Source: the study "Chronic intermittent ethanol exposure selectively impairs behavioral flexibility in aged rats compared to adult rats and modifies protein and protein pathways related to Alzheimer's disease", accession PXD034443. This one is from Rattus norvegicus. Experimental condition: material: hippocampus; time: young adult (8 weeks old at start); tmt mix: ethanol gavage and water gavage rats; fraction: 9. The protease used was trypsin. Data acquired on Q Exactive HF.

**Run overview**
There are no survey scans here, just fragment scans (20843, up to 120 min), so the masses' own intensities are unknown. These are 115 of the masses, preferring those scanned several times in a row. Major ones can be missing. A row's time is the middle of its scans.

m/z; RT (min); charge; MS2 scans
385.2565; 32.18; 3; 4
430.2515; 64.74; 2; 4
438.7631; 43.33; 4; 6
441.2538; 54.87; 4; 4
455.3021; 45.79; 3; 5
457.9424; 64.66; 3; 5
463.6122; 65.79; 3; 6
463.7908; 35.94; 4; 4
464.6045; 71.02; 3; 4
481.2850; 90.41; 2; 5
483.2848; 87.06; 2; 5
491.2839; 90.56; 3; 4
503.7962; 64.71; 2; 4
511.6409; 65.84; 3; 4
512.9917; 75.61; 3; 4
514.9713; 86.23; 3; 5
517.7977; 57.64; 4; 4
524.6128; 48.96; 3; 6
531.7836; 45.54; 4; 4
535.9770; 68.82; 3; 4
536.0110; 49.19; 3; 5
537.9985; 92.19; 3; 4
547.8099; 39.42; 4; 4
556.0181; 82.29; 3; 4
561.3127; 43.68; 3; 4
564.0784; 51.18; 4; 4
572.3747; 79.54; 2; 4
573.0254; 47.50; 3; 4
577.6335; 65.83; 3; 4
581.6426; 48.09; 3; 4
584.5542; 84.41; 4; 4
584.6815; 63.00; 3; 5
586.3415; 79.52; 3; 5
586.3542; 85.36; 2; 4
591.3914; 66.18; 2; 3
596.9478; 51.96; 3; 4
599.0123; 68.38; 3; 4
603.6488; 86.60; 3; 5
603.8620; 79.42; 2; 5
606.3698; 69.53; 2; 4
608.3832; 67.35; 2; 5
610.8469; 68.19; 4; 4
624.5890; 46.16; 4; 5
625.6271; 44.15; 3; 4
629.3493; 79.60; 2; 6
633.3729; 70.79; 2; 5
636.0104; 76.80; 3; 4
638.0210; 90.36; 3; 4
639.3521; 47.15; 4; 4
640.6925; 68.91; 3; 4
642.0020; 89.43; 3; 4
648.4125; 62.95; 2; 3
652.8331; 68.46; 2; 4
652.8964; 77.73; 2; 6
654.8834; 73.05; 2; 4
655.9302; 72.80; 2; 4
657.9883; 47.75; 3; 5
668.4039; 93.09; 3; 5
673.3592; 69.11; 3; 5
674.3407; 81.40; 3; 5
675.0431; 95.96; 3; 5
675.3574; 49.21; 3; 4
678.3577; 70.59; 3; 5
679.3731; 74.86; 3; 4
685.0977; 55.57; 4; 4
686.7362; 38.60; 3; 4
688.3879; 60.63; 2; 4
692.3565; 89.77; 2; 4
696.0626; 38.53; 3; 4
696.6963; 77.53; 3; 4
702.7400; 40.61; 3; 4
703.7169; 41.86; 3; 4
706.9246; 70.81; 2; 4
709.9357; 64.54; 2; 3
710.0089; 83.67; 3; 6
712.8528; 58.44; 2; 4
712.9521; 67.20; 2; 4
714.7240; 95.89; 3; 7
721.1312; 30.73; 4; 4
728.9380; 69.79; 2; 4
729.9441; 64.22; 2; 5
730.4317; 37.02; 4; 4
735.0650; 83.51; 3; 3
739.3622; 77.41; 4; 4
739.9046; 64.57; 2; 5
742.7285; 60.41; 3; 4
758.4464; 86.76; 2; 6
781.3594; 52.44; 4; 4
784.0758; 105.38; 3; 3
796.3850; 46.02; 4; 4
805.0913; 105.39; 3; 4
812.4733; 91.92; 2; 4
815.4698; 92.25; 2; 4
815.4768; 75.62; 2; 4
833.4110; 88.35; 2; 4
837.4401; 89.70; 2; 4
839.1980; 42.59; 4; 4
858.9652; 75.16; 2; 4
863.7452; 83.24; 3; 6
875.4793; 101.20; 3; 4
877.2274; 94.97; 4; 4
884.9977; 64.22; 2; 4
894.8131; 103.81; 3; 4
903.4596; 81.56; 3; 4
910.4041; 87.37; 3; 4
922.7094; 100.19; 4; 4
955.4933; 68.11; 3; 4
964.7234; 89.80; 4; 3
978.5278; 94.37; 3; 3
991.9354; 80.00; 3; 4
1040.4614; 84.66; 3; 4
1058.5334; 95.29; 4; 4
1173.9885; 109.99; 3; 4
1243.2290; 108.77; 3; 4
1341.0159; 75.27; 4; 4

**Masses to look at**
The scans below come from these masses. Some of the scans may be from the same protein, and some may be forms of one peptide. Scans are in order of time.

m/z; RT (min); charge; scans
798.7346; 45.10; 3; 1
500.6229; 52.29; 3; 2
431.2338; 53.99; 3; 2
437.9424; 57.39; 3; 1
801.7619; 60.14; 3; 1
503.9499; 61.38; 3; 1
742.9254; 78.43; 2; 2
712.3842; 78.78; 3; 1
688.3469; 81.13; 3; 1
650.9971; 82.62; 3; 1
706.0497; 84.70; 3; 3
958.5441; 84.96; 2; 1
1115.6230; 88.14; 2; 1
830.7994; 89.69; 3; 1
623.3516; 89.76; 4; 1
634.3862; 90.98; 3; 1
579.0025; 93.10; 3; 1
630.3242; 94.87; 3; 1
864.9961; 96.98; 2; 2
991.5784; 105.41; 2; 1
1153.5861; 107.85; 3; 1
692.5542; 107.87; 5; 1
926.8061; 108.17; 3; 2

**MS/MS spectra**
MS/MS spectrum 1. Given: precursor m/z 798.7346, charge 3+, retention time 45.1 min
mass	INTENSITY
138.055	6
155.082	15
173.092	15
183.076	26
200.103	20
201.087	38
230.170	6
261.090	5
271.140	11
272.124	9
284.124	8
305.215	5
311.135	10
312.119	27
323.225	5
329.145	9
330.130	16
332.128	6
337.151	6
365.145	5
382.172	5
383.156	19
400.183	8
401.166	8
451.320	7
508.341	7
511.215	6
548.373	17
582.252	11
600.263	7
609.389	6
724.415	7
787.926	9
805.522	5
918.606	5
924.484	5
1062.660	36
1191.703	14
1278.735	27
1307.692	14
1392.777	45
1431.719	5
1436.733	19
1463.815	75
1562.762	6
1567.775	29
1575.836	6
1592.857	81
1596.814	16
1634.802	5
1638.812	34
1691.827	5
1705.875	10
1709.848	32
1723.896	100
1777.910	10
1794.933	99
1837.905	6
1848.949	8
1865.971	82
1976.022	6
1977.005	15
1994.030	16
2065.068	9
Identified fragments: {"y1": 451.320, "y2": 548.373, "y4": 805.522, "y5": 918.606, "y7": 1062.660, "y8": 1191.703, "y9": 1278.735, "y10": 1392.777, "y11": 1463.815, "y12": 1592.857, "y13": 1723.896, "y14": 1794.933, "y15": 1865.971, "y16": 1994.030, "y17": 2065.068, "b2": 201.087, "b3": 330.130, "b4": 401.166, "b6": 600.263, "y12-NH3": 1575.836, "y12-H2O^2": 787.926, "y13-H2O": 1705.875, "y14-NH3": 1777.910, "y15-NH3": 1848.949, "y15-H2O^2": 924.484, "y16-H2O": 1976.022, "y16-NH3": 1977.005, "b2-H2O": 183.076, "b3-H2O": 312.119, "b4-H2O": 383.156, "b5-H2O": 511.215, "b6-H2O": 582.252, "a2": 173.092, "int. AQ": 200.103, "int. ME": 261.090, "int. AQA": 271.140, "int. AEA": 272.124, "int. EAQ-H2O": 311.135, "int. EAQ": 329.145, "int. AME": 332.128, "int. AEAQ": 400.183, "whole tag": 305.215}
Proposed sequence: EAEAQAAMEANSEGSLTRPK[+304.2071]
ID confidence: almost certain, 99%

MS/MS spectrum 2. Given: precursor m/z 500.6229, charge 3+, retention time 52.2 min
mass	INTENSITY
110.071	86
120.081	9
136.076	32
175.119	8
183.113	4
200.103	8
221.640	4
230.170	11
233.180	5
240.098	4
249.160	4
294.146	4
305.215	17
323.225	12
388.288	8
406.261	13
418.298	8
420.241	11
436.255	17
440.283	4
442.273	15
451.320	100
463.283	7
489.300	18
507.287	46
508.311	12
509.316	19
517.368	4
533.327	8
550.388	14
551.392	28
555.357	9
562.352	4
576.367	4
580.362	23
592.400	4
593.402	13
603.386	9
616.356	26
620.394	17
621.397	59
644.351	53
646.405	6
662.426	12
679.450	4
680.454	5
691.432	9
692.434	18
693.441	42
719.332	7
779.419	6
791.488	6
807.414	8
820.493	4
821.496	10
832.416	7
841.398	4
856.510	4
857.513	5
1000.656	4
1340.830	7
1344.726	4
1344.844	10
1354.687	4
Identified fragments: {"y1": 451.320, "y2": 580.362, "y3": 693.441, "y4": 856.510, "b1": 436.255, "b2": 507.287, "b3": 644.351, "b4": 807.414, "y2-H2O": 562.352, "y4-NH3^2": 420.241, "a3": 616.356, "a4": 779.419, "immonium H": 110.071, "immonium Y": 136.076, "whole tag": 305.215}
Proposed sequence: [+304.2071]-MAHYLEK[+304.2071]
ID confidence: almost certain, 99%

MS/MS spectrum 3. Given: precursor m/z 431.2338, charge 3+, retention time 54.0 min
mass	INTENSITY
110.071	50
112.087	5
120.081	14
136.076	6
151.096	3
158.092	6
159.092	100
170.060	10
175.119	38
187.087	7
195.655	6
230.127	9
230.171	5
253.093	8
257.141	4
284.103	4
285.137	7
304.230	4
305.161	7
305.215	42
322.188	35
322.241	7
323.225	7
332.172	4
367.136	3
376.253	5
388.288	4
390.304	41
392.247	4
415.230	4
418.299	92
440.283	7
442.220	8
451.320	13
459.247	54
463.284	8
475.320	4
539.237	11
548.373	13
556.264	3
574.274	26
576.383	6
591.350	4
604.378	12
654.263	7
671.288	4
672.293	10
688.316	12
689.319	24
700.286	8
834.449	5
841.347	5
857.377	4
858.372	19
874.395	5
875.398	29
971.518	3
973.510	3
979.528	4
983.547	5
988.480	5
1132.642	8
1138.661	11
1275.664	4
Identified fragments: {"y1": 175.119, "y2": 322.188, "y3": 459.247, "y3^2": 230.127, "y4": 574.274, "y5": 688.316, "y6": 874.395, "b1": 418.299, "b2": 604.378, "y1-NH3": 158.092, "y2-NH3": 305.161, "y3-NH3": 442.220, "y4-H2O": 556.264, "y5-NH3": 671.288, "y6-NH3": 857.377, "a1": 390.304, "a2": 576.383, "int. DH": 253.093, "int. HF-CO": 257.141, "int. HF": 285.137, "int. NDH": 367.136, "immonium H": 110.071, "immonium R-NH3": 112.087, "immonium F": 120.081, "immonium W": 159.092, "whole tag": 305.215}
Proposed sequence: [+304.2071]-IWNDHFR
ID confidence: almost certain, 99%

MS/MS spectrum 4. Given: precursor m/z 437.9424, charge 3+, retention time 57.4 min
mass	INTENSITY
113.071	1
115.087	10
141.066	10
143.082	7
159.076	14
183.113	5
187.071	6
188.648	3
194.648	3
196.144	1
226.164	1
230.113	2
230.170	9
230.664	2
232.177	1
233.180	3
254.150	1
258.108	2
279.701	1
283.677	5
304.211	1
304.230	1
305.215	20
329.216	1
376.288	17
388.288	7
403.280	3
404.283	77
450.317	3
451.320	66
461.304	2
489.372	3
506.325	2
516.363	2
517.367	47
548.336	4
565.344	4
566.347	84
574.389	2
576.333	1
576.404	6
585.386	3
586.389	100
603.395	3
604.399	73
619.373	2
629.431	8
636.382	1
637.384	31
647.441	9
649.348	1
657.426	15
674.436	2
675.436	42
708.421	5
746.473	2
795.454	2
Identified fragments: {"y1": 451.320, "y1^2": 226.164, "y2": 566.347, "y2^2": 283.677, "y3": 637.384, "y4": 708.421, "y5": 795.454, "b1": 404.283, "b2": 517.367, "b3": 604.399, "b4": 675.436, "b5": 746.473, "y2-H2O": 548.336, "y3-H2O": 619.373, "b3-H2O": 586.389, "b4-H2O": 657.426, "a1": 376.288, "a2": 489.372, "a3": 576.404, "a4": 647.441, "int. AA-CO": 115.087, "int. SA-H2O": 141.066, "int. AA": 143.082, "int. SA": 159.076, "int. AD": 187.071, "int. SAA": 230.113, "int. AAD": 258.108, "whole tag": 305.215}
Proposed sequence: [+304.2071]-VLSAADK[+304.2071]
ID confidence: almost certain, 99%

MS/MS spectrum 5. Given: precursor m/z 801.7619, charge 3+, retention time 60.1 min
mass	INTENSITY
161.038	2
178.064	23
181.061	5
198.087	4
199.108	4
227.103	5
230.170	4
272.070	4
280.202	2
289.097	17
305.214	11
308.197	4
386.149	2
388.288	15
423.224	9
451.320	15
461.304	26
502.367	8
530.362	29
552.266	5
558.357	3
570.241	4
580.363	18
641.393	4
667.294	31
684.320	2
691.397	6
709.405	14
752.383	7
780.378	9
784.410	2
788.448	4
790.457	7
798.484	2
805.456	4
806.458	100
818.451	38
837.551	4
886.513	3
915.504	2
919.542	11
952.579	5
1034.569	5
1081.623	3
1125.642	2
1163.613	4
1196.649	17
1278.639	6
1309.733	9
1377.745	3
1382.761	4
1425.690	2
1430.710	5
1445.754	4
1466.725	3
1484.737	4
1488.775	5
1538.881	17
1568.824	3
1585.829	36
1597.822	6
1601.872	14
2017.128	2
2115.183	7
Identified fragments: {"y1": 451.320, "y2": 580.363, "y3": 709.405, "y4": 806.458, "y5": 919.542, "y6": 1034.569, "y7": 1163.613, "y8": 1278.639, "y10": 1488.775, "y11": 1585.829, "y13": 2115.183, "b2": 289.097, "b3": 386.149, "b4": 818.451, "b5": 915.504, "b7": 1125.642, "b10": 1484.737, "b11": 1597.822, "y3-H2O": 691.397, "y4-H2O": 788.448, "y11-H2O^2": 784.410, "b2-NH3": 272.070, "b10-H2O": 1466.725, "a4": 790.457, "int. PE-CO": 199.108, "int. PE": 227.103, "int. PPI": 308.197, "int. PPID": 423.224, "int. PK[+304.2071]-CO": 502.367, "int. PK[+304.2071]": 530.362, "int. PPIDE": 552.266, "int. PIDED": 570.241, "int. PPIDED": 667.294, "int. PK[+304.2071]PPI": 837.551, "int. PK[+304.2071]PPID": 952.579, "whole tag": 305.214}
Proposed sequence: C[+57.0215]QPK[+304.2071]PPIDEDLPEEK[+304.2071]
ID confidence: almost certain, 99%

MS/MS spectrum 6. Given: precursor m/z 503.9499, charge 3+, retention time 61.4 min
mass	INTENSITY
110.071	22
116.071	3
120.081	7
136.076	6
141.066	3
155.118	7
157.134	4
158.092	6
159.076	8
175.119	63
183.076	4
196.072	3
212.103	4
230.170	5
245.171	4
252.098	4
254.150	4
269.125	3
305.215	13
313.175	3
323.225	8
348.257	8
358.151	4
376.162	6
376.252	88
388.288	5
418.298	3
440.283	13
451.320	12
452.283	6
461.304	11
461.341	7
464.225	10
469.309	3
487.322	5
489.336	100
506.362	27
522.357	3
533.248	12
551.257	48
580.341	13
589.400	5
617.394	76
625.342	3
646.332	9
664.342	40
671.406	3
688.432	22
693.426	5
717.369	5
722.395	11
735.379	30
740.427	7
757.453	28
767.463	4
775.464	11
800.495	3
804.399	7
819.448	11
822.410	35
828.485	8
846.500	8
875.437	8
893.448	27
Identified fragments: {"y1": 175.119, "y3": 464.225, "y4": 551.257, "y5": 664.342, "y6": 735.379, "y7": 822.410, "y8": 893.448, "b1": 376.252, "b2": 489.336, "b3": 617.394, "b4": 688.432, "b5": 775.464, "b6": 846.500, "y1-NH3": 158.092, "y2-NH3": 376.162, "y4-H2O": 533.248, "y5-H2O": 646.332, "y6-H2O": 717.369, "y7-H2O": 804.399, "y8-H2O": 875.437, "b4-NH3": 671.406, "b5-H2O": 757.453, "b6-H2O": 828.485, "a1": 348.257, "a2": 461.341, "a3": 589.400, "int. AS-H2O": 141.066, "int. AS": 159.076, "whole tag": 305.215}
Proposed sequence: [+304.2071]-ALQASALSAW[+31.9898]R
ID confidence: highly likely, 90%

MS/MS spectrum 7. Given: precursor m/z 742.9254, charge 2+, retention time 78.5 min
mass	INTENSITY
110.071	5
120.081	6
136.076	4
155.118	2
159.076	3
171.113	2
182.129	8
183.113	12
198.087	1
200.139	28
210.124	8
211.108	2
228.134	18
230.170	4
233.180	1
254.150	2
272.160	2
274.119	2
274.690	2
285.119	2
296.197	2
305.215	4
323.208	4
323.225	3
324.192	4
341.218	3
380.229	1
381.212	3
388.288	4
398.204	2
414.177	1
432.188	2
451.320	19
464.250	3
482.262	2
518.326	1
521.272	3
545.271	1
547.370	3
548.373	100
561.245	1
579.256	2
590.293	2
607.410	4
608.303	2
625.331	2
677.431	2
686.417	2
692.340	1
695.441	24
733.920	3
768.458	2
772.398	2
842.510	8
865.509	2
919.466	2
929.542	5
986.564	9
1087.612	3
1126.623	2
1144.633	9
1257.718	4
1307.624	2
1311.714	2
Identified fragments: {"y1": 451.320, "y2": 548.373, "y3": 695.441, "y4": 842.510, "y5": 929.542, "y6": 986.564, "y7": 1087.612, "y8": 1144.633, "y9": 1257.718, "b2": 228.134, "b3": 341.218, "y3-H2O": 677.431, "y8-H2O": 1126.623, "b2-H2O": 210.124, "b2-NH3": 211.108, "b3-H2O": 323.208, "b3-NH3": 324.192, "b4-H2O": 380.229, "b4-NH3": 381.212, "b5-NH3": 482.262, "b7-H2O": 625.331, "b8-H2O": 772.398, "b9-H2O": 919.466, "a2": 200.139, "prec-H2O^2": 733.920, "int. GT": 159.076, "int. IG": 171.113, "int. IGT-H2O": 254.150, "int. IGT": 272.160, "immonium F": 120.081, "whole tag": 305.215}
Proposed sequence: QVIGTGSFFPK[+304.2071]
ID confidence: almost certain, 99%

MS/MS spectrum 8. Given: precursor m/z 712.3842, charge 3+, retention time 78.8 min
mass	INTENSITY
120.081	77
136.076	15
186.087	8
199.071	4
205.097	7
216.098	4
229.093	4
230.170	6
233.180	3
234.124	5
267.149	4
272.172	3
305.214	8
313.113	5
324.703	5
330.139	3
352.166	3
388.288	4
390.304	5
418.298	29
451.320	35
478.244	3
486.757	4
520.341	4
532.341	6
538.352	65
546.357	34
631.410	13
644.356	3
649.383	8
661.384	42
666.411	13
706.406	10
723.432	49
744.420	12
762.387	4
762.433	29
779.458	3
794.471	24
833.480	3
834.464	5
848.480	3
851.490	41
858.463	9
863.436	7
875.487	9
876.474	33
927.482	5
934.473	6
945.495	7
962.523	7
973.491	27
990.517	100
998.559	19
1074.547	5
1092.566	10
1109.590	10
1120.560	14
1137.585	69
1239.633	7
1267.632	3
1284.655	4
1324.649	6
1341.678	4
Identified fragments: {"y1": 451.320, "y2": 538.352, "y3": 666.411, "y4": 723.432, "y5": 794.471, "y6": 851.490, "y7": 998.559, "b1": 418.298, "b2": 546.357, "b3": 661.384, "b4": 762.433, "b5": 876.474, "b6": 990.517, "b7": 1137.585, "b8": 1284.655, "b9": 1341.678, "y2-H2O": 520.341, "y3-NH3": 649.383, "y3-H2O^2": 324.703, "y4-NH3": 706.406, "y6-H2O": 833.480, "y6-NH3": 834.464, "b3-NH3": 644.356, "b4-H2O": 744.420, "b5-H2O": 858.463, "b6-NH3": 973.491, "b7-NH3": 1120.560, "b8-NH3": 1267.632, "b9-NH3": 1324.649, "a1": 390.304, "a5": 848.480, "a6": 962.523, "a7": 1109.590, "int. GQ": 186.087, "int. FG": 205.097, "int. TN": 216.098, "int. NN": 229.093, "int. TNN": 330.139, "int. FFG": 352.166, "immonium F": 120.081, "whole tag": 305.214}
Proposed sequence: [+304.2071]-LQDTNNFFGAGQSK[+304.2071]
ID confidence: almost certain, 99%

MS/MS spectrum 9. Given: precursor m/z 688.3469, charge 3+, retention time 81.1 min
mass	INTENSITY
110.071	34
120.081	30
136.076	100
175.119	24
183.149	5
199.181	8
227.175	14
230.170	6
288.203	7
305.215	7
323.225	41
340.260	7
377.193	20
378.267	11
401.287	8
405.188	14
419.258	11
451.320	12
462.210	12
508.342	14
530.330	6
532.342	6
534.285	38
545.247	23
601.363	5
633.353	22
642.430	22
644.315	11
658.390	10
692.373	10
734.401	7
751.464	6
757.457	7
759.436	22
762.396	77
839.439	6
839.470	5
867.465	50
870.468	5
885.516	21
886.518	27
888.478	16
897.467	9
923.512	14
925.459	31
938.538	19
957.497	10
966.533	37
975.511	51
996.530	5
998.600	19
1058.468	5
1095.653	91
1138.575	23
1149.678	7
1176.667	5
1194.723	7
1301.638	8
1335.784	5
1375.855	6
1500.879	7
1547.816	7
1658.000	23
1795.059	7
Identified fragments: {"y1": 175.119, "y2": 288.203, "y3": 401.287, "y4": 530.330, "y5": 658.390, "y6": 759.436, "y7": 888.478, "y8": 975.511, "y9": 1138.575, "y10": 1301.638, "b1": 419.258, "b2": 534.285, "b3": 633.353, "b4": 762.396, "b5": 925.459, "y7-H2O": 870.468, "y8-H2O": 957.497, "a4": 734.401, "a5": 897.467, "immonium Y": 136.076, "whole tag": 305.215}
Proposed sequence: [+304.2071]-NDVEYYSETQELLR
ID confidence: almost certain, 99%

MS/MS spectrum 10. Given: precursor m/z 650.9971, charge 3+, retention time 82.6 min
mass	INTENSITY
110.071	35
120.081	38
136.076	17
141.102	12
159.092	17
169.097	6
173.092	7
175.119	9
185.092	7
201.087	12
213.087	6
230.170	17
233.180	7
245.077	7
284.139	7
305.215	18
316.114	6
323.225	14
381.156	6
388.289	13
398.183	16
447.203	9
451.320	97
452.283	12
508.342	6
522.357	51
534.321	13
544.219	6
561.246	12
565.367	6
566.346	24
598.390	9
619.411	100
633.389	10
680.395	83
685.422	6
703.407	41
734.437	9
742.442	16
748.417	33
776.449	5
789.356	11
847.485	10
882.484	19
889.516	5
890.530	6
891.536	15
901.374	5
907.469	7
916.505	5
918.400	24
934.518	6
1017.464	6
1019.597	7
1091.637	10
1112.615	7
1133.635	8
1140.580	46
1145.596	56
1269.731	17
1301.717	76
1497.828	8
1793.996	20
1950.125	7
Identified fragments: {"y1": 451.320, "y2": 522.357, "y3": 619.411, "y4": 734.437, "y6": 934.518, "b3": 398.183, "b4": 561.246, "b6": 789.356, "b7": 918.400, "b8": 1017.464, "y6-H2O": 916.505, "y8-NH3": 1145.596, "b3-NH3": 381.156, "b4-NH3": 544.219, "b7-NH3": 901.374, "int. AED": 316.114, "int. PWY": 447.203, "immonium Y": 136.076, "immonium W": 159.092, "whole tag": 305.215}
Proposed sequence: NPWYIDEVAEDPAK[+304.2071]
ID confidence: almost certain, 99%

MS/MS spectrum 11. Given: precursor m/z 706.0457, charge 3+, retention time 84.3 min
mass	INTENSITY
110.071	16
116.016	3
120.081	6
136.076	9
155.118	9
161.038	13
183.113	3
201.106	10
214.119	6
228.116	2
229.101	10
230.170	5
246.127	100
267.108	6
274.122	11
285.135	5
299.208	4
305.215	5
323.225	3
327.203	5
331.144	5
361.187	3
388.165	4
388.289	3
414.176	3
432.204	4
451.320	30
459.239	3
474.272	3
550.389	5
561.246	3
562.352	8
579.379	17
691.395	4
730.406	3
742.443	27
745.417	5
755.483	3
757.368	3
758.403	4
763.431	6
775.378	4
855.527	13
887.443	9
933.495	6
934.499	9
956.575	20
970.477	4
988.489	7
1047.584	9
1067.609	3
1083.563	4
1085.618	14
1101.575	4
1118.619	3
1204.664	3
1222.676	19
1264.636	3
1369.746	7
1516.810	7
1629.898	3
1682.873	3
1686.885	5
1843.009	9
Identified fragments: {"y1": 451.320, "y2": 579.379, "y3": 742.443, "y4": 855.527, "y5": 956.575, "y6": 1085.618, "y7": 1222.676, "y8": 1369.746, "y9": 1516.810, "y10": 1629.898, "y13": 1843.009, "b2": 274.122, "b3": 331.144, "b4": 388.165, "y2-NH3": 562.352, "y6-H2O": 1067.609, "y7-H2O": 1204.664, "a2": 246.127, "int. GGV": 214.119, "int. HE": 267.108, "int. FH": 285.135, "int. IGGV": 327.203, "int. FHE": 414.176, "int. FFH": 432.204, "int. FFHE": 561.246, "immonium H": 110.071, "immonium F": 120.081, "immonium Y": 136.076, "whole tag": 305.215}
Proposed sequence: C[+57.0215]IGGVIFFHETLYQK[+304.2071]
ID confidence: almost certain, 99%

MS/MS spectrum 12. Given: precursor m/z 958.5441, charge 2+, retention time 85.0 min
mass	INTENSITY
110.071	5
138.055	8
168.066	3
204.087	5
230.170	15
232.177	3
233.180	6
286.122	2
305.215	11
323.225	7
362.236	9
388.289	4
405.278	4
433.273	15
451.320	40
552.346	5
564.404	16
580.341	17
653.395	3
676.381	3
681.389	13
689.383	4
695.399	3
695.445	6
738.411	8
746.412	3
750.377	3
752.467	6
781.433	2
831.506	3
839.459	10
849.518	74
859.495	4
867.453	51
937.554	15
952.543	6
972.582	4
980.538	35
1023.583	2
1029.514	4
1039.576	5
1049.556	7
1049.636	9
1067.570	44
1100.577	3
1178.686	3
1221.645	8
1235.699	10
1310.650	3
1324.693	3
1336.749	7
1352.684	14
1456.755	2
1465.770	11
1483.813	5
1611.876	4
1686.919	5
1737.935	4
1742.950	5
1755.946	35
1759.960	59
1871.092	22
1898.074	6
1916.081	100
Identified fragments: {"y1": 451.320, "y2": 564.404, "y3": 695.445, "y4": 752.467, "y5": 849.518, "y7": 1049.636, "y8": 1178.686, "y9": 1235.699, "y10": 1336.749, "y11": 1483.813, "b1": 362.236, "b2": 433.273, "b3": 580.341, "b4": 681.389, "b5": 738.411, "b6": 867.453, "b7": 980.538, "b8": 1067.570, "b10": 1221.645, "b11": 1352.684, "b12": 1465.770, "b8-H2O": 1049.556, "a2": 405.278, "a3": 552.346, "a4": 653.395, "a6": 839.459, "a7": 952.543, "a8": 1039.576, "a11": 1324.693, "prec": 1916.081, "int. PGM": 286.122, "whole tag": 305.215}
Proposed sequence: [+304.2071]-GAFTGEISPGMIK[+304.2071]
ID confidence: almost certain, 99%

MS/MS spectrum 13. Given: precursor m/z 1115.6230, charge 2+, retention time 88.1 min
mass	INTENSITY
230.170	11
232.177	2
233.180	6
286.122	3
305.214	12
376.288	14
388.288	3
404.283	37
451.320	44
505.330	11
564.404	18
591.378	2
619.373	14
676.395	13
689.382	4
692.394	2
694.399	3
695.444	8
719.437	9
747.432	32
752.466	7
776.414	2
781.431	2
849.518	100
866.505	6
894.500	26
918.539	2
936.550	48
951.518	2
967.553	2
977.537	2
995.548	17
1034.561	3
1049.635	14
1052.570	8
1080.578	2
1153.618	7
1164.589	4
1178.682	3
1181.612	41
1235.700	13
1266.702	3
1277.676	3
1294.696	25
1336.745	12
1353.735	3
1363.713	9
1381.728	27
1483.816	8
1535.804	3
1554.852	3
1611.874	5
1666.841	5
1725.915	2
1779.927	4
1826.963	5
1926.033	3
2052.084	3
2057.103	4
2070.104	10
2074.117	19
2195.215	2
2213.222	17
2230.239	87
Against scan 12, this peptide measures about 314.16 Da heavier. Shared peaks include that scan's y3, y4, y5, y7, y8, y9, y10 and y11. Shifted by that mass: that scan's b1 to 676.395 (b4 here), b2 to 747.432 (b5 here), b3 to 894.500 (b6 here), b4 to 995.548 (b7 here), b5 to 1052.570 (b8 here).
Identified fragments: {"y1": 451.320, "y2": 564.404, "y3": 695.444, "y4": 752.466, "y5": 849.518, "y6": 936.550, "y7": 1049.635, "y8": 1178.682, "y9": 1235.700, "y10": 1336.745, "y11": 1483.816, "y12": 1554.852, "y13": 1611.874, "y14": 1725.915, "y15": 1826.963, "b1": 404.283, "b2": 505.330, "b3": 619.373, "b4": 676.395, "b5": 747.432, "b6": 894.500, "b7": 995.548, "b8": 1052.570, "b9": 1181.612, "b10": 1294.696, "b11": 1381.728, "b13": 1535.804, "b14": 1666.841, "b15": 1779.927, "y6-H2O": 918.539, "b7-H2O": 977.537, "b8-H2O": 1034.561, "b9-NH3": 1164.589, "b10-NH3": 1277.676, "b11-H2O": 1363.713, "a1": 376.288, "a3": 591.378, "a5": 719.437, "a6": 866.505, "a7": 967.553, "a9": 1153.618, "a10": 1266.702, "a11": 1353.735, "prec": 2230.239, "int. PGM": 286.122, "whole tag": 305.214}
Proposed sequence: [+304.2071]-VTNGAFTGEISPGMIK[+304.2071]
ID confidence: almost certain, 99%

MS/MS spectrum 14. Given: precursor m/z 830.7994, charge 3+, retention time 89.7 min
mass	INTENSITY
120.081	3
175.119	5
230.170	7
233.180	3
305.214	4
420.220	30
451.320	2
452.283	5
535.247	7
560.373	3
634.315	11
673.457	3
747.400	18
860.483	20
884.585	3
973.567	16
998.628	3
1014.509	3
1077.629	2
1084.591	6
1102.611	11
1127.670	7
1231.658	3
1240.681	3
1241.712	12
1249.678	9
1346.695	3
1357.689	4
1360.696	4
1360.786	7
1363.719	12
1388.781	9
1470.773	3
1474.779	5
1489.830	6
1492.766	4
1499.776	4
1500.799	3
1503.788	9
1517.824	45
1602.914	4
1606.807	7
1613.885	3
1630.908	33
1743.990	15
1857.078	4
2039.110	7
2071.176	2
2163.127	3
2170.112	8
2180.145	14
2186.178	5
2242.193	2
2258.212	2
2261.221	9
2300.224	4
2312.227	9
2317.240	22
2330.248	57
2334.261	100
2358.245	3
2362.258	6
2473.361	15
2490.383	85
Identified fragments: {"y1": 175.119, "y4": 420.220, "y5": 535.247, "y6": 634.315, "y7": 747.400, "y8": 860.483, "y9": 973.567, "y10": 1102.611, "y11": 1249.678, "y12": 1363.719, "y13": 1492.766, "y14": 1606.807, "y15": 2039.110, "b1": 452.283, "b2": 884.585, "b3": 998.628, "b4": 1127.670, "b5": 1241.712, "b6": 1388.781, "b7": 1517.824, "b8": 1630.908, "b9": 1743.990, "b10": 1857.078, "b12": 2071.176, "y10-H2O": 1084.591, "y11-H2O": 1231.658, "y12-NH3": 1346.695, "b7-NH3": 1500.799, "b8-NH3": 1613.885, "a6": 1360.786, "a7": 1489.830, "a8": 1602.914, "prec": 2490.383, "immonium F": 120.081, "whole tag": 305.214}
Proposed sequence: [+304.2071]-FK[+304.2071]NENFEIIIVDTSGR
ID confidence: almost certain, 99%

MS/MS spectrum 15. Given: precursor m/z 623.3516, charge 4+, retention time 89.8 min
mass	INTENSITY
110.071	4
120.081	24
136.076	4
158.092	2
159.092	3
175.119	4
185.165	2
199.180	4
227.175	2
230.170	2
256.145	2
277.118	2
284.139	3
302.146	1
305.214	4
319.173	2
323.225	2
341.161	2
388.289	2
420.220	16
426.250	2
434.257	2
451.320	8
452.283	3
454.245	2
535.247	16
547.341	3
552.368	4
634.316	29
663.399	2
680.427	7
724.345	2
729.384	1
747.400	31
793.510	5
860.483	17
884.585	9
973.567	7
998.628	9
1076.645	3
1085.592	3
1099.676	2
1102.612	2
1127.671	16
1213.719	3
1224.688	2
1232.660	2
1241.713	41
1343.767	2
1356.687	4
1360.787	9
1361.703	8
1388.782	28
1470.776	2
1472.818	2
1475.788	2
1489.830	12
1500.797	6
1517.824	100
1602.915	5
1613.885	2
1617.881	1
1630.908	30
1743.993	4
The same neutral mass as scan 14, at another charge and at about the same time. Recurring here: scan 14's y1, y4, y5, y6, y7, y8, y9 and y10.
Identified fragments: {"y1": 175.119, "y3": 319.173, "y4": 420.220, "y5": 535.247, "y6": 634.316, "y7": 747.400, "y8": 860.483, "y9": 973.567, "y10": 1102.612, "b1": 452.283, "b2": 884.585, "b3": 998.628, "b4": 1127.671, "b5": 1241.713, "b6": 1388.782, "b7": 1517.824, "b8": 1630.908, "b9": 1743.993, "y1-NH3": 158.092, "y3-NH3": 302.146, "y7-H2O": 729.384, "y10-NH3": 1085.592, "y11-NH3": 1232.660, "b5-NH3": 1224.688, "b7-NH3": 1500.797, "b8-NH3": 1613.885, "a4": 1099.676, "a5": 1213.719, "a6": 1360.787, "a7": 1489.830, "a8": 1602.915, "int. II-CO": 199.180, "int. II": 227.175, "int. FE": 277.118, "immonium F": 120.081, "whole tag": 305.214}
Proposed sequence: [+304.2071]-FK[+304.2071]NENFEIIIVDTSGR
ID confidence: almost certain, 99%

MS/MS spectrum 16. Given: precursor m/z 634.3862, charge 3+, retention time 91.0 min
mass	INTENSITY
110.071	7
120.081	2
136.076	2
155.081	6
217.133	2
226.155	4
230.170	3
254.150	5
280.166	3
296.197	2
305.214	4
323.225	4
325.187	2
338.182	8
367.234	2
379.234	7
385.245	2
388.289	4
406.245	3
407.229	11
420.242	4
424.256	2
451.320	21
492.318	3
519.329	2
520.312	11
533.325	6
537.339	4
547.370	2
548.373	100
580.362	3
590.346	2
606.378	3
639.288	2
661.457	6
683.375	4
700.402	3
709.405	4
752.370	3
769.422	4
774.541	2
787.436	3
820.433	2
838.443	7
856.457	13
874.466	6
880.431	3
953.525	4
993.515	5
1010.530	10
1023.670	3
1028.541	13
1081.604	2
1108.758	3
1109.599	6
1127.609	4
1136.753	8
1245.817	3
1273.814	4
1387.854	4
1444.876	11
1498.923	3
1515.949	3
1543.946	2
Identified fragments: {"y1": 451.320, "y2": 548.373, "y3": 661.457, "y4": 774.541, "b3": 325.187, "b4": 424.256, "b5": 537.339, "b6": 700.402, "b7": 787.436, "b8": 874.466, "b10": 1028.541, "b11": 1127.609, "b4-H2O": 406.245, "b4-NH3": 407.229, "b5-H2O": 519.329, "b5-NH3": 520.312, "b6-NH3": 683.375, "b7-H2O": 769.422, "b8-H2O": 856.457, "b10-H2O": 1010.530, "b11-H2O": 1109.599, "int. PG": 155.081, "int. PGV": 254.150, "int. PVV": 296.197, "int. PGVL": 367.234, "immonium Y": 136.076, "whole tag": 305.214}
Proposed sequence: QPVVIYSSPGVLLPK[+304.2071]
ID confidence: almost certain, 99%

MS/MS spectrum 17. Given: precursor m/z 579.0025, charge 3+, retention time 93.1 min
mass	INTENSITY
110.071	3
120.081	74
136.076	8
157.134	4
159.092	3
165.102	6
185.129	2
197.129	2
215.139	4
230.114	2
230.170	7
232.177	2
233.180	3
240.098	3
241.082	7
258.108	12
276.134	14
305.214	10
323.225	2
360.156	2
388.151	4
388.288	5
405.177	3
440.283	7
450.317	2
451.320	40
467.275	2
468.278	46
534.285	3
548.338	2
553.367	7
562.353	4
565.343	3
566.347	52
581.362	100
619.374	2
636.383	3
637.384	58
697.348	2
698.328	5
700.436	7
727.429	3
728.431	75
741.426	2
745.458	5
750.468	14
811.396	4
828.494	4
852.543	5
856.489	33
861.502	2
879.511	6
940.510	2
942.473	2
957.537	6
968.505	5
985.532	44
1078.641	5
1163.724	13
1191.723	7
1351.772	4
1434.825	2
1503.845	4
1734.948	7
Identified fragments: {"y1": 451.320, "y2": 566.347, "y3": 637.384, "y4": 750.468, "y5": 879.511, "b1": 468.278, "b2": 581.362, "b3": 728.431, "b4": 856.489, "b5": 985.532, "y2-H2O": 548.338, "y3-H2O": 619.374, "y5-H2O": 861.502, "b5-NH3": 968.505, "a1": 440.283, "a2": 553.367, "a3": 700.436, "a4": 828.494, "a5": 957.537, "int. LA-CO": 157.134, "int. LA": 185.129, "int. QE-CO": 230.114, "int. QE-H2O": 240.098, "int. QE": 258.108, "int. FQ": 276.134, "int. FQE": 405.177, "immonium F": 120.081, "immonium Y": 136.076, "whole tag": 305.214}
Proposed sequence: [+304.2071]-YIFQELADK[+304.2071]
ID confidence: almost certain, 99%

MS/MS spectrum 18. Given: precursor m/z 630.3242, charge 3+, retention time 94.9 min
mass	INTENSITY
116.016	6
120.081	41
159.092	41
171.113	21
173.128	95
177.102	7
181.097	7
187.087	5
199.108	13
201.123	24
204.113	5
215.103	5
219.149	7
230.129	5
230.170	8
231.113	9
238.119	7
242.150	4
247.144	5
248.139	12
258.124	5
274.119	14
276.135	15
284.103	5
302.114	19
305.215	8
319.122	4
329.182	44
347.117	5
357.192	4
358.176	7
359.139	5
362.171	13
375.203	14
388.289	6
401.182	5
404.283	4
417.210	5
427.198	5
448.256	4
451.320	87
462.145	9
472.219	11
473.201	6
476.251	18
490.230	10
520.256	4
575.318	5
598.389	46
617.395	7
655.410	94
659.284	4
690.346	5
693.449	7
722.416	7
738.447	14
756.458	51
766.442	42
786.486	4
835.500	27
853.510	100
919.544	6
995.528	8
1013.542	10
Identified fragments: {"y1": 451.320, "y2": 598.389, "y3": 655.410, "y4": 756.458, "y5": 853.510, "y6": 1013.542, "b2": 201.123, "b3": 329.182, "b4": 476.251, "b5": 575.318, "b6": 690.346, "y4-H2O": 738.447, "y5-H2O": 835.500, "y6-H2O": 995.528, "a2": 173.128, "a4": 448.256, "int. PT-CO": 171.113, "int. PT-H2O": 181.097, "int. PT": 199.108, "int. VD": 215.103, "int. FV-CO": 219.149, "int. IQ": 242.150, "int. FV": 247.144, "int. QF-CO": 248.139, "int. DW-CO": 274.119, "int. QF": 276.135, "int. DW": 302.114, "int. WC[+57.0215]-CO": 319.122, "int. WC[+57.0215]": 347.117, "int. C[+57.0215]PT": 359.139, "int. FVD": 362.171, "int. QFV": 375.203, "int. VDW": 401.182, "int. DWC[+57.0215]": 462.145, "int. QFVD": 490.230, "immonium F": 120.081, "immonium W": 159.092, "whole tag": 305.215}
Proposed sequence: SIQFVDWC[+57.0215]PTGFK[+304.2071]
ID confidence: almost certain, 99%

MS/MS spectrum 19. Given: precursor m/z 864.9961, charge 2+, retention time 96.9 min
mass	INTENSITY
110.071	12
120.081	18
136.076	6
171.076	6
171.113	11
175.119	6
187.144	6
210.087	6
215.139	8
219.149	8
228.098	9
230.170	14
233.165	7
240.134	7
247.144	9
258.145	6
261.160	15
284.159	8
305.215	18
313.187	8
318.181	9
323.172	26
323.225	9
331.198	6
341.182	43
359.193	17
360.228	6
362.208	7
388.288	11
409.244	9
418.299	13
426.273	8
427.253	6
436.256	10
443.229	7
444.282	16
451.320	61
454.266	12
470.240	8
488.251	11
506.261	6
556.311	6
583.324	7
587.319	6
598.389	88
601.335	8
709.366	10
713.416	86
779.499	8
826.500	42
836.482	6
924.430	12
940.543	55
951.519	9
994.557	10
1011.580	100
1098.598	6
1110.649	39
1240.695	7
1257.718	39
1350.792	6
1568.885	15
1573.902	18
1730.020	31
Identified fragments: {"y1": 451.320, "y2": 598.389, "y3": 713.416, "y4": 826.500, "y5": 940.543, "y6": 1011.580, "y7": 1110.649, "y8": 1257.718, "b2": 171.113, "b3": 258.145, "b4": 359.193, "y6-NH3": 994.557, "y8-NH3": 1240.695, "b3-H2O": 240.134, "b4-H2O": 341.182, "b5-H2O": 454.266, "b6-H2O": 601.335, "a4": 331.198, "int. TI-CO": 187.144, "int. TI": 215.139, "int. FV-CO": 219.149, "int. IF-CO": 233.165, "int. FV": 247.144, "int. IF": 261.160, "int. FVA": 318.181, "int. IFV": 360.228, "int. TIF": 362.208, "immonium F": 120.081, "whole tag": 305.215}
Proposed sequence: LGSTIFVANLDFK[+304.2071]
ID confidence: almost certain, 99%

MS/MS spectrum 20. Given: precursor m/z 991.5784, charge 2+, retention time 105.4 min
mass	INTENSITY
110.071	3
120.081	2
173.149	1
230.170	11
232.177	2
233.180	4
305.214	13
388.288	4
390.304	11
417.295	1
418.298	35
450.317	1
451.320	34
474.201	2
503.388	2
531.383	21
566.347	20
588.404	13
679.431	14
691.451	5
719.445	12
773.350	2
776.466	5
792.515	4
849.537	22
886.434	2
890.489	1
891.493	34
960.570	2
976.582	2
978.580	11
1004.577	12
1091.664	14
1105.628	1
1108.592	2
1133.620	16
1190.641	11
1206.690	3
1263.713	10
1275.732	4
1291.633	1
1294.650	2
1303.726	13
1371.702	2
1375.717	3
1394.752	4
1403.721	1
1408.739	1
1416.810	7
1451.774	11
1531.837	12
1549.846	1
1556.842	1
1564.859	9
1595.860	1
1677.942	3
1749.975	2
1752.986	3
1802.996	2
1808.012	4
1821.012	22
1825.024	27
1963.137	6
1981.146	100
Identified fragments: {"y1": 451.320, "y2": 566.347, "y3": 679.431, "y4": 792.515, "y5": 849.537, "y6": 978.580, "y7": 1091.664, "y8": 1206.690, "y9": 1263.713, "y10": 1394.752, "y11": 1451.774, "y12": 1564.859, "b1": 418.298, "b2": 531.383, "b3": 588.404, "b4": 719.445, "b5": 776.466, "b6": 891.493, "b7": 1004.577, "b8": 1133.620, "b9": 1190.641, "b10": 1303.726, "b11": 1416.810, "b12": 1531.837, "y6-H2O": 960.570, "a1": 390.304, "a2": 503.388, "a4": 691.451, "a7": 976.582, "a8": 1105.628, "a10": 1275.732, "whole tag": 305.214}
Proposed sequence: [+304.2071]-LLGMGDIEGLIDK[+304.2071]
ID confidence: almost certain, 99%

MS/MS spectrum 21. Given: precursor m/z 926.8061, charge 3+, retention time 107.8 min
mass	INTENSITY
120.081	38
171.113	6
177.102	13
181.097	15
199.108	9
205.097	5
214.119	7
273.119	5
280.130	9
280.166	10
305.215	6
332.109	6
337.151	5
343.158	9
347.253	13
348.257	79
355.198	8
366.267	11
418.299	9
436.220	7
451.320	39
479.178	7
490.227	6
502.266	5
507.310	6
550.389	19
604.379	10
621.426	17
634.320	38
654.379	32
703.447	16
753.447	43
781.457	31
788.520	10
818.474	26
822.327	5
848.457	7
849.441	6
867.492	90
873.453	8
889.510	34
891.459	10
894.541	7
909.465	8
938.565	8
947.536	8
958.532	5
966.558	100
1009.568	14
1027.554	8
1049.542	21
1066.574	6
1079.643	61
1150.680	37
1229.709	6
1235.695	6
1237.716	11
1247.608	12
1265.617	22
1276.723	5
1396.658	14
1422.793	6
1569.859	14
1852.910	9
Identified fragments: {"y2": 280.130, "y3": 337.151, "y4": 436.220, "y6": 634.320, "b2": 507.310, "b3": 654.379, "b4": 753.447, "b5": 867.492, "b6": 966.558, "b7": 1079.643, "b8": 1150.680, "b9": 1237.716, "b11": 1422.793, "b12": 1569.859, "b10-H2O": 1276.723, "a6": 938.565, "int. PT-CO": 171.113, "int. GF-CO": 177.102, "int. PT-H2O": 181.097, "int. PT": 199.108, "int. GF": 205.097, "int. VN": 214.119, "int. SGQ": 273.119, "int. SED": 332.109, "int. PTVG": 355.198, "int. FSED": 479.178, "int. PTVGF": 502.266, "immonium F": 120.081, "whole tag": 305.215}
Proposed sequence: [+304.2071]-TTFVNVIASGQFSEDMIPTVGFN
ID confidence: almost certain, 99%

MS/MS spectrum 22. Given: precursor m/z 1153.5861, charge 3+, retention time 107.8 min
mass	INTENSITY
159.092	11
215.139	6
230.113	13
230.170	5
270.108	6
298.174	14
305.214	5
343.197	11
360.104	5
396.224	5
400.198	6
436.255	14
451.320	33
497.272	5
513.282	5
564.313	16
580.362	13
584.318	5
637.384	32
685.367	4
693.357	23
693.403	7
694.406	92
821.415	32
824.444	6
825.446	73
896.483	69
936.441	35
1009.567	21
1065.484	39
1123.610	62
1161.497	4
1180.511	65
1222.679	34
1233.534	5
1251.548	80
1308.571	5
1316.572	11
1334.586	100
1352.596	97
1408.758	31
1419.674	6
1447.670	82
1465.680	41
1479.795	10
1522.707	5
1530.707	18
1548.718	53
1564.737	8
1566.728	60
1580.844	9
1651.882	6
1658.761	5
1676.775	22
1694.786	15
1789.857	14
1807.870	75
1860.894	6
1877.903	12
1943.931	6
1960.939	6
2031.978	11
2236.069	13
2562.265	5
Identified fragments: {"y1": 451.320, "y2": 580.362, "y3": 637.384, "y4": 694.406, "y5": 825.446, "y6": 896.483, "y7": 1009.567, "y8": 1123.610, "y9": 1222.679, "y10": 1408.758, "y11": 1479.795, "y12": 1580.844, "y13": 1651.882, "b1": 436.255, "b2": 564.313, "b3": 693.357, "b4": 821.415, "b5": 936.441, "b6": 1065.484, "b7": 1180.511, "b8": 1251.548, "b9": 1352.596, "b10": 1465.680, "b11": 1566.728, "b12": 1694.786, "b13": 1807.870, "b8-H2O": 1233.534, "b9-H2O": 1334.586, "b10-H2O": 1447.670, "b11-H2O": 1548.718, "b12-H2O": 1676.775, "b13-H2O": 1789.857, "b14-H2O": 1860.894, "int. TL": 215.139, "int. TQ": 230.113, "int. LTQ": 343.197, "int. DED": 360.104, "int. WVN": 400.198, "int. WVNL": 513.282, "immonium W": 159.092, "whole tag": 305.214}
Proposed sequence: [+304.2071]-MQEQDEDATLTQLATAWVNLAMGGEK[+304.2071]
ID confidence: almost certain, 99%

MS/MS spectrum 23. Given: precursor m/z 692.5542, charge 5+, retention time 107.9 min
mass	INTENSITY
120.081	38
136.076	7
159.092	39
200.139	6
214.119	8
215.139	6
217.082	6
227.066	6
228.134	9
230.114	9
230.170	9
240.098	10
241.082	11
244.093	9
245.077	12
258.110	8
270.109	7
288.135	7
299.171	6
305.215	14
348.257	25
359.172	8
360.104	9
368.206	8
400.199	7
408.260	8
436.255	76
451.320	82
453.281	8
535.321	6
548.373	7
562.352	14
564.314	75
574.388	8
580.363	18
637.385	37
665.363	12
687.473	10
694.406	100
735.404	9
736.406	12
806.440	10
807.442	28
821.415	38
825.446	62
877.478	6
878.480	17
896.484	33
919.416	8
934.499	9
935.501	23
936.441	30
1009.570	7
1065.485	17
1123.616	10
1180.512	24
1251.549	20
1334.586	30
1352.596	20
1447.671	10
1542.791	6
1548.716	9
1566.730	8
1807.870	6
The same neutral mass as scan 22, in a different charge state and at about the same time. Recurring here: that scan's y1, y2, y3, y4, y5, y6, y7 and y8.
Identified fragments: {"y1": 451.320, "y2": 580.363, "y3": 637.385, "y4": 694.406, "y5": 825.446, "y6": 896.484, "y7": 1009.570, "y8": 1123.616, "b1": 436.255, "b2": 564.314, "b4": 821.415, "b5": 936.441, "b6": 1065.485, "b7": 1180.512, "b8": 1251.549, "b9": 1352.596, "b11": 1566.730, "b13": 1807.870, "y2-H2O": 562.352, "y5-H2O": 807.442, "y6-H2O": 878.480, "b5-NH3": 919.416, "b9-H2O": 1334.586, "b10-H2O": 1447.671, "b11-H2O": 1548.716, "a1": 408.260, "a3": 665.363, "int. NL-CO": 200.139, "int. VN": 214.119, "int. TL": 215.139, "int. DE-CO": 217.082, "int. DE-H2O": 227.066, "int. NL": 228.134, "int. TQ": 230.114, "int. QE-H2O": 240.098, "int. QD": 244.093, "int. DE": 245.077, "int. QE": 258.110, "int. NLA": 299.171, "int. TAW": 359.172, "int. DED": 360.104, "int. WVN": 400.199, "immonium W": 159.092, "whole tag": 305.215}
Proposed sequence: [+304.2071]-MQEQDEDATLTQLATAWVNLAMGGEK[+304.2071]
ID confidence: almost certain, 99%

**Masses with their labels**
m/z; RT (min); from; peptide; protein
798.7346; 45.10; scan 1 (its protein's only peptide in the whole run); EAEAQAAMEANSEGSLTRPK[+304.2071]; Cplx1 (rests on one peptide)
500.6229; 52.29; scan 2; [+304.2071]-MAHYLEK[+304.2071]; Crat
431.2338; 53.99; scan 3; [+304.2071]-IWNDHFR; Adora1
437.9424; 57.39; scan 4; [+304.2071]-VLSAADK[+304.2071]; a variant or close relative of Hba1
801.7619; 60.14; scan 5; C[+57.0215]QPK[+304.2071]PPIDEDLPEEK[+304.2071]; Adora1
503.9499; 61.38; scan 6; [+304.2071]-ALQASALSAW[+31.9898]R; Aldoc
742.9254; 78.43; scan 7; QVIGTGSFFPK[+304.2071]; Fhl1
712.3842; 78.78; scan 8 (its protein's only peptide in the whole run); [+304.2071]-LQDTNNFFGAGQSK[+304.2071]; Camk2n1 (rests on one peptide)
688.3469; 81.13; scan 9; [+304.2071]-NDVEYYSETQELLR; Cyld
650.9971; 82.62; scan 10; NPWYIDEVAEDPAK[+304.2071]; Cyld
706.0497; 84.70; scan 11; C[+57.0215]IGGVIFFHETLYQK[+304.2071]; Aldoc
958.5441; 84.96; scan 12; [+304.2071]-GAFTGEISPGMIK[+304.2071]; Tpi1
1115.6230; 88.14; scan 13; [+304.2071]-VTNGAFTGEISPGMIK[+304.2071]; Tpi1
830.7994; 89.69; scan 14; [+304.2071]-FK[+304.2071]NENFEIIIVDTSGR; Srp54
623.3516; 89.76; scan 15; [+304.2071]-FK[+304.2071]NENFEIIIVDTSGR; Srp54
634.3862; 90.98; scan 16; QPVVIYSSPGVLLPK[+304.2071]; Crat
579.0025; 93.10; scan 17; [+304.2071]-YIFQELADK[+304.2071]; Cope
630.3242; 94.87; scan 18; SIQFVDWC[+57.0215]PTGFK[+304.2071]; Tuba1b (or a close relative)
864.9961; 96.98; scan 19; LGSTIFVANLDFK[+304.2071]; Myef2
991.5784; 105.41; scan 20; [+304.2071]-LLGMGDIEGLIDK[+304.2071]; Srp54
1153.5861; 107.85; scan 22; [+304.2071]-MQEQDEDATLTQLATAWVNLAMGGEK[+304.2071]; Cope
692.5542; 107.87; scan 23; [+304.2071]-MQEQDEDATLTQLATAWVNLAMGGEK[+304.2071]; Cope
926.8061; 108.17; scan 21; [+304.2071]-TTFVNVIASGQFSEDMIPTVGFN; Arl8b

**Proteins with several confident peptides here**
- Scans 2 and 16: 2 peptides of Carnitine O-acetyltransferase (Crat, Q704S8). These scans cover residues 112-126 and 603-609 of its 626 residues.
- Scans 3 and 5: 2 peptides of Adenosine receptor A1 (Adora1, P25099). These scans cover residues 302-323 of its 326 residues.
- Scans 6 and 11: 2 peptides of Fructose-bisphosphate aldolase C (Aldoc, P09117). These scans cover residues 73-87 and 305-315 of its 363 residues.
- Scans 9 and 10: 2 peptides of Ubiquitin carboxyl-terminal hydrolase CYLD (Cyld, Q66H62). These scans cover residues 370-383 and 625-638 of its 953 residues.
- Scans 12 and 13: 2 peptides of Triosephosphate isomerase (Tpi1, P48500). These scans cover residues 70-85 of its 249 residues.
- Scans 14, 15 and 20: 2 peptides of Signal recognition particle subunit SRP54 (Srp54, Q6AYB5). These scans cover residues 179-194 and 294-306 of its 504 residues.
- Scans 17, 22 and 23: 2 peptides of Coatomer subunit epsilon (Cope, A6KA59). These scans cover residues 172-197 and 203-211 of its 340 residues.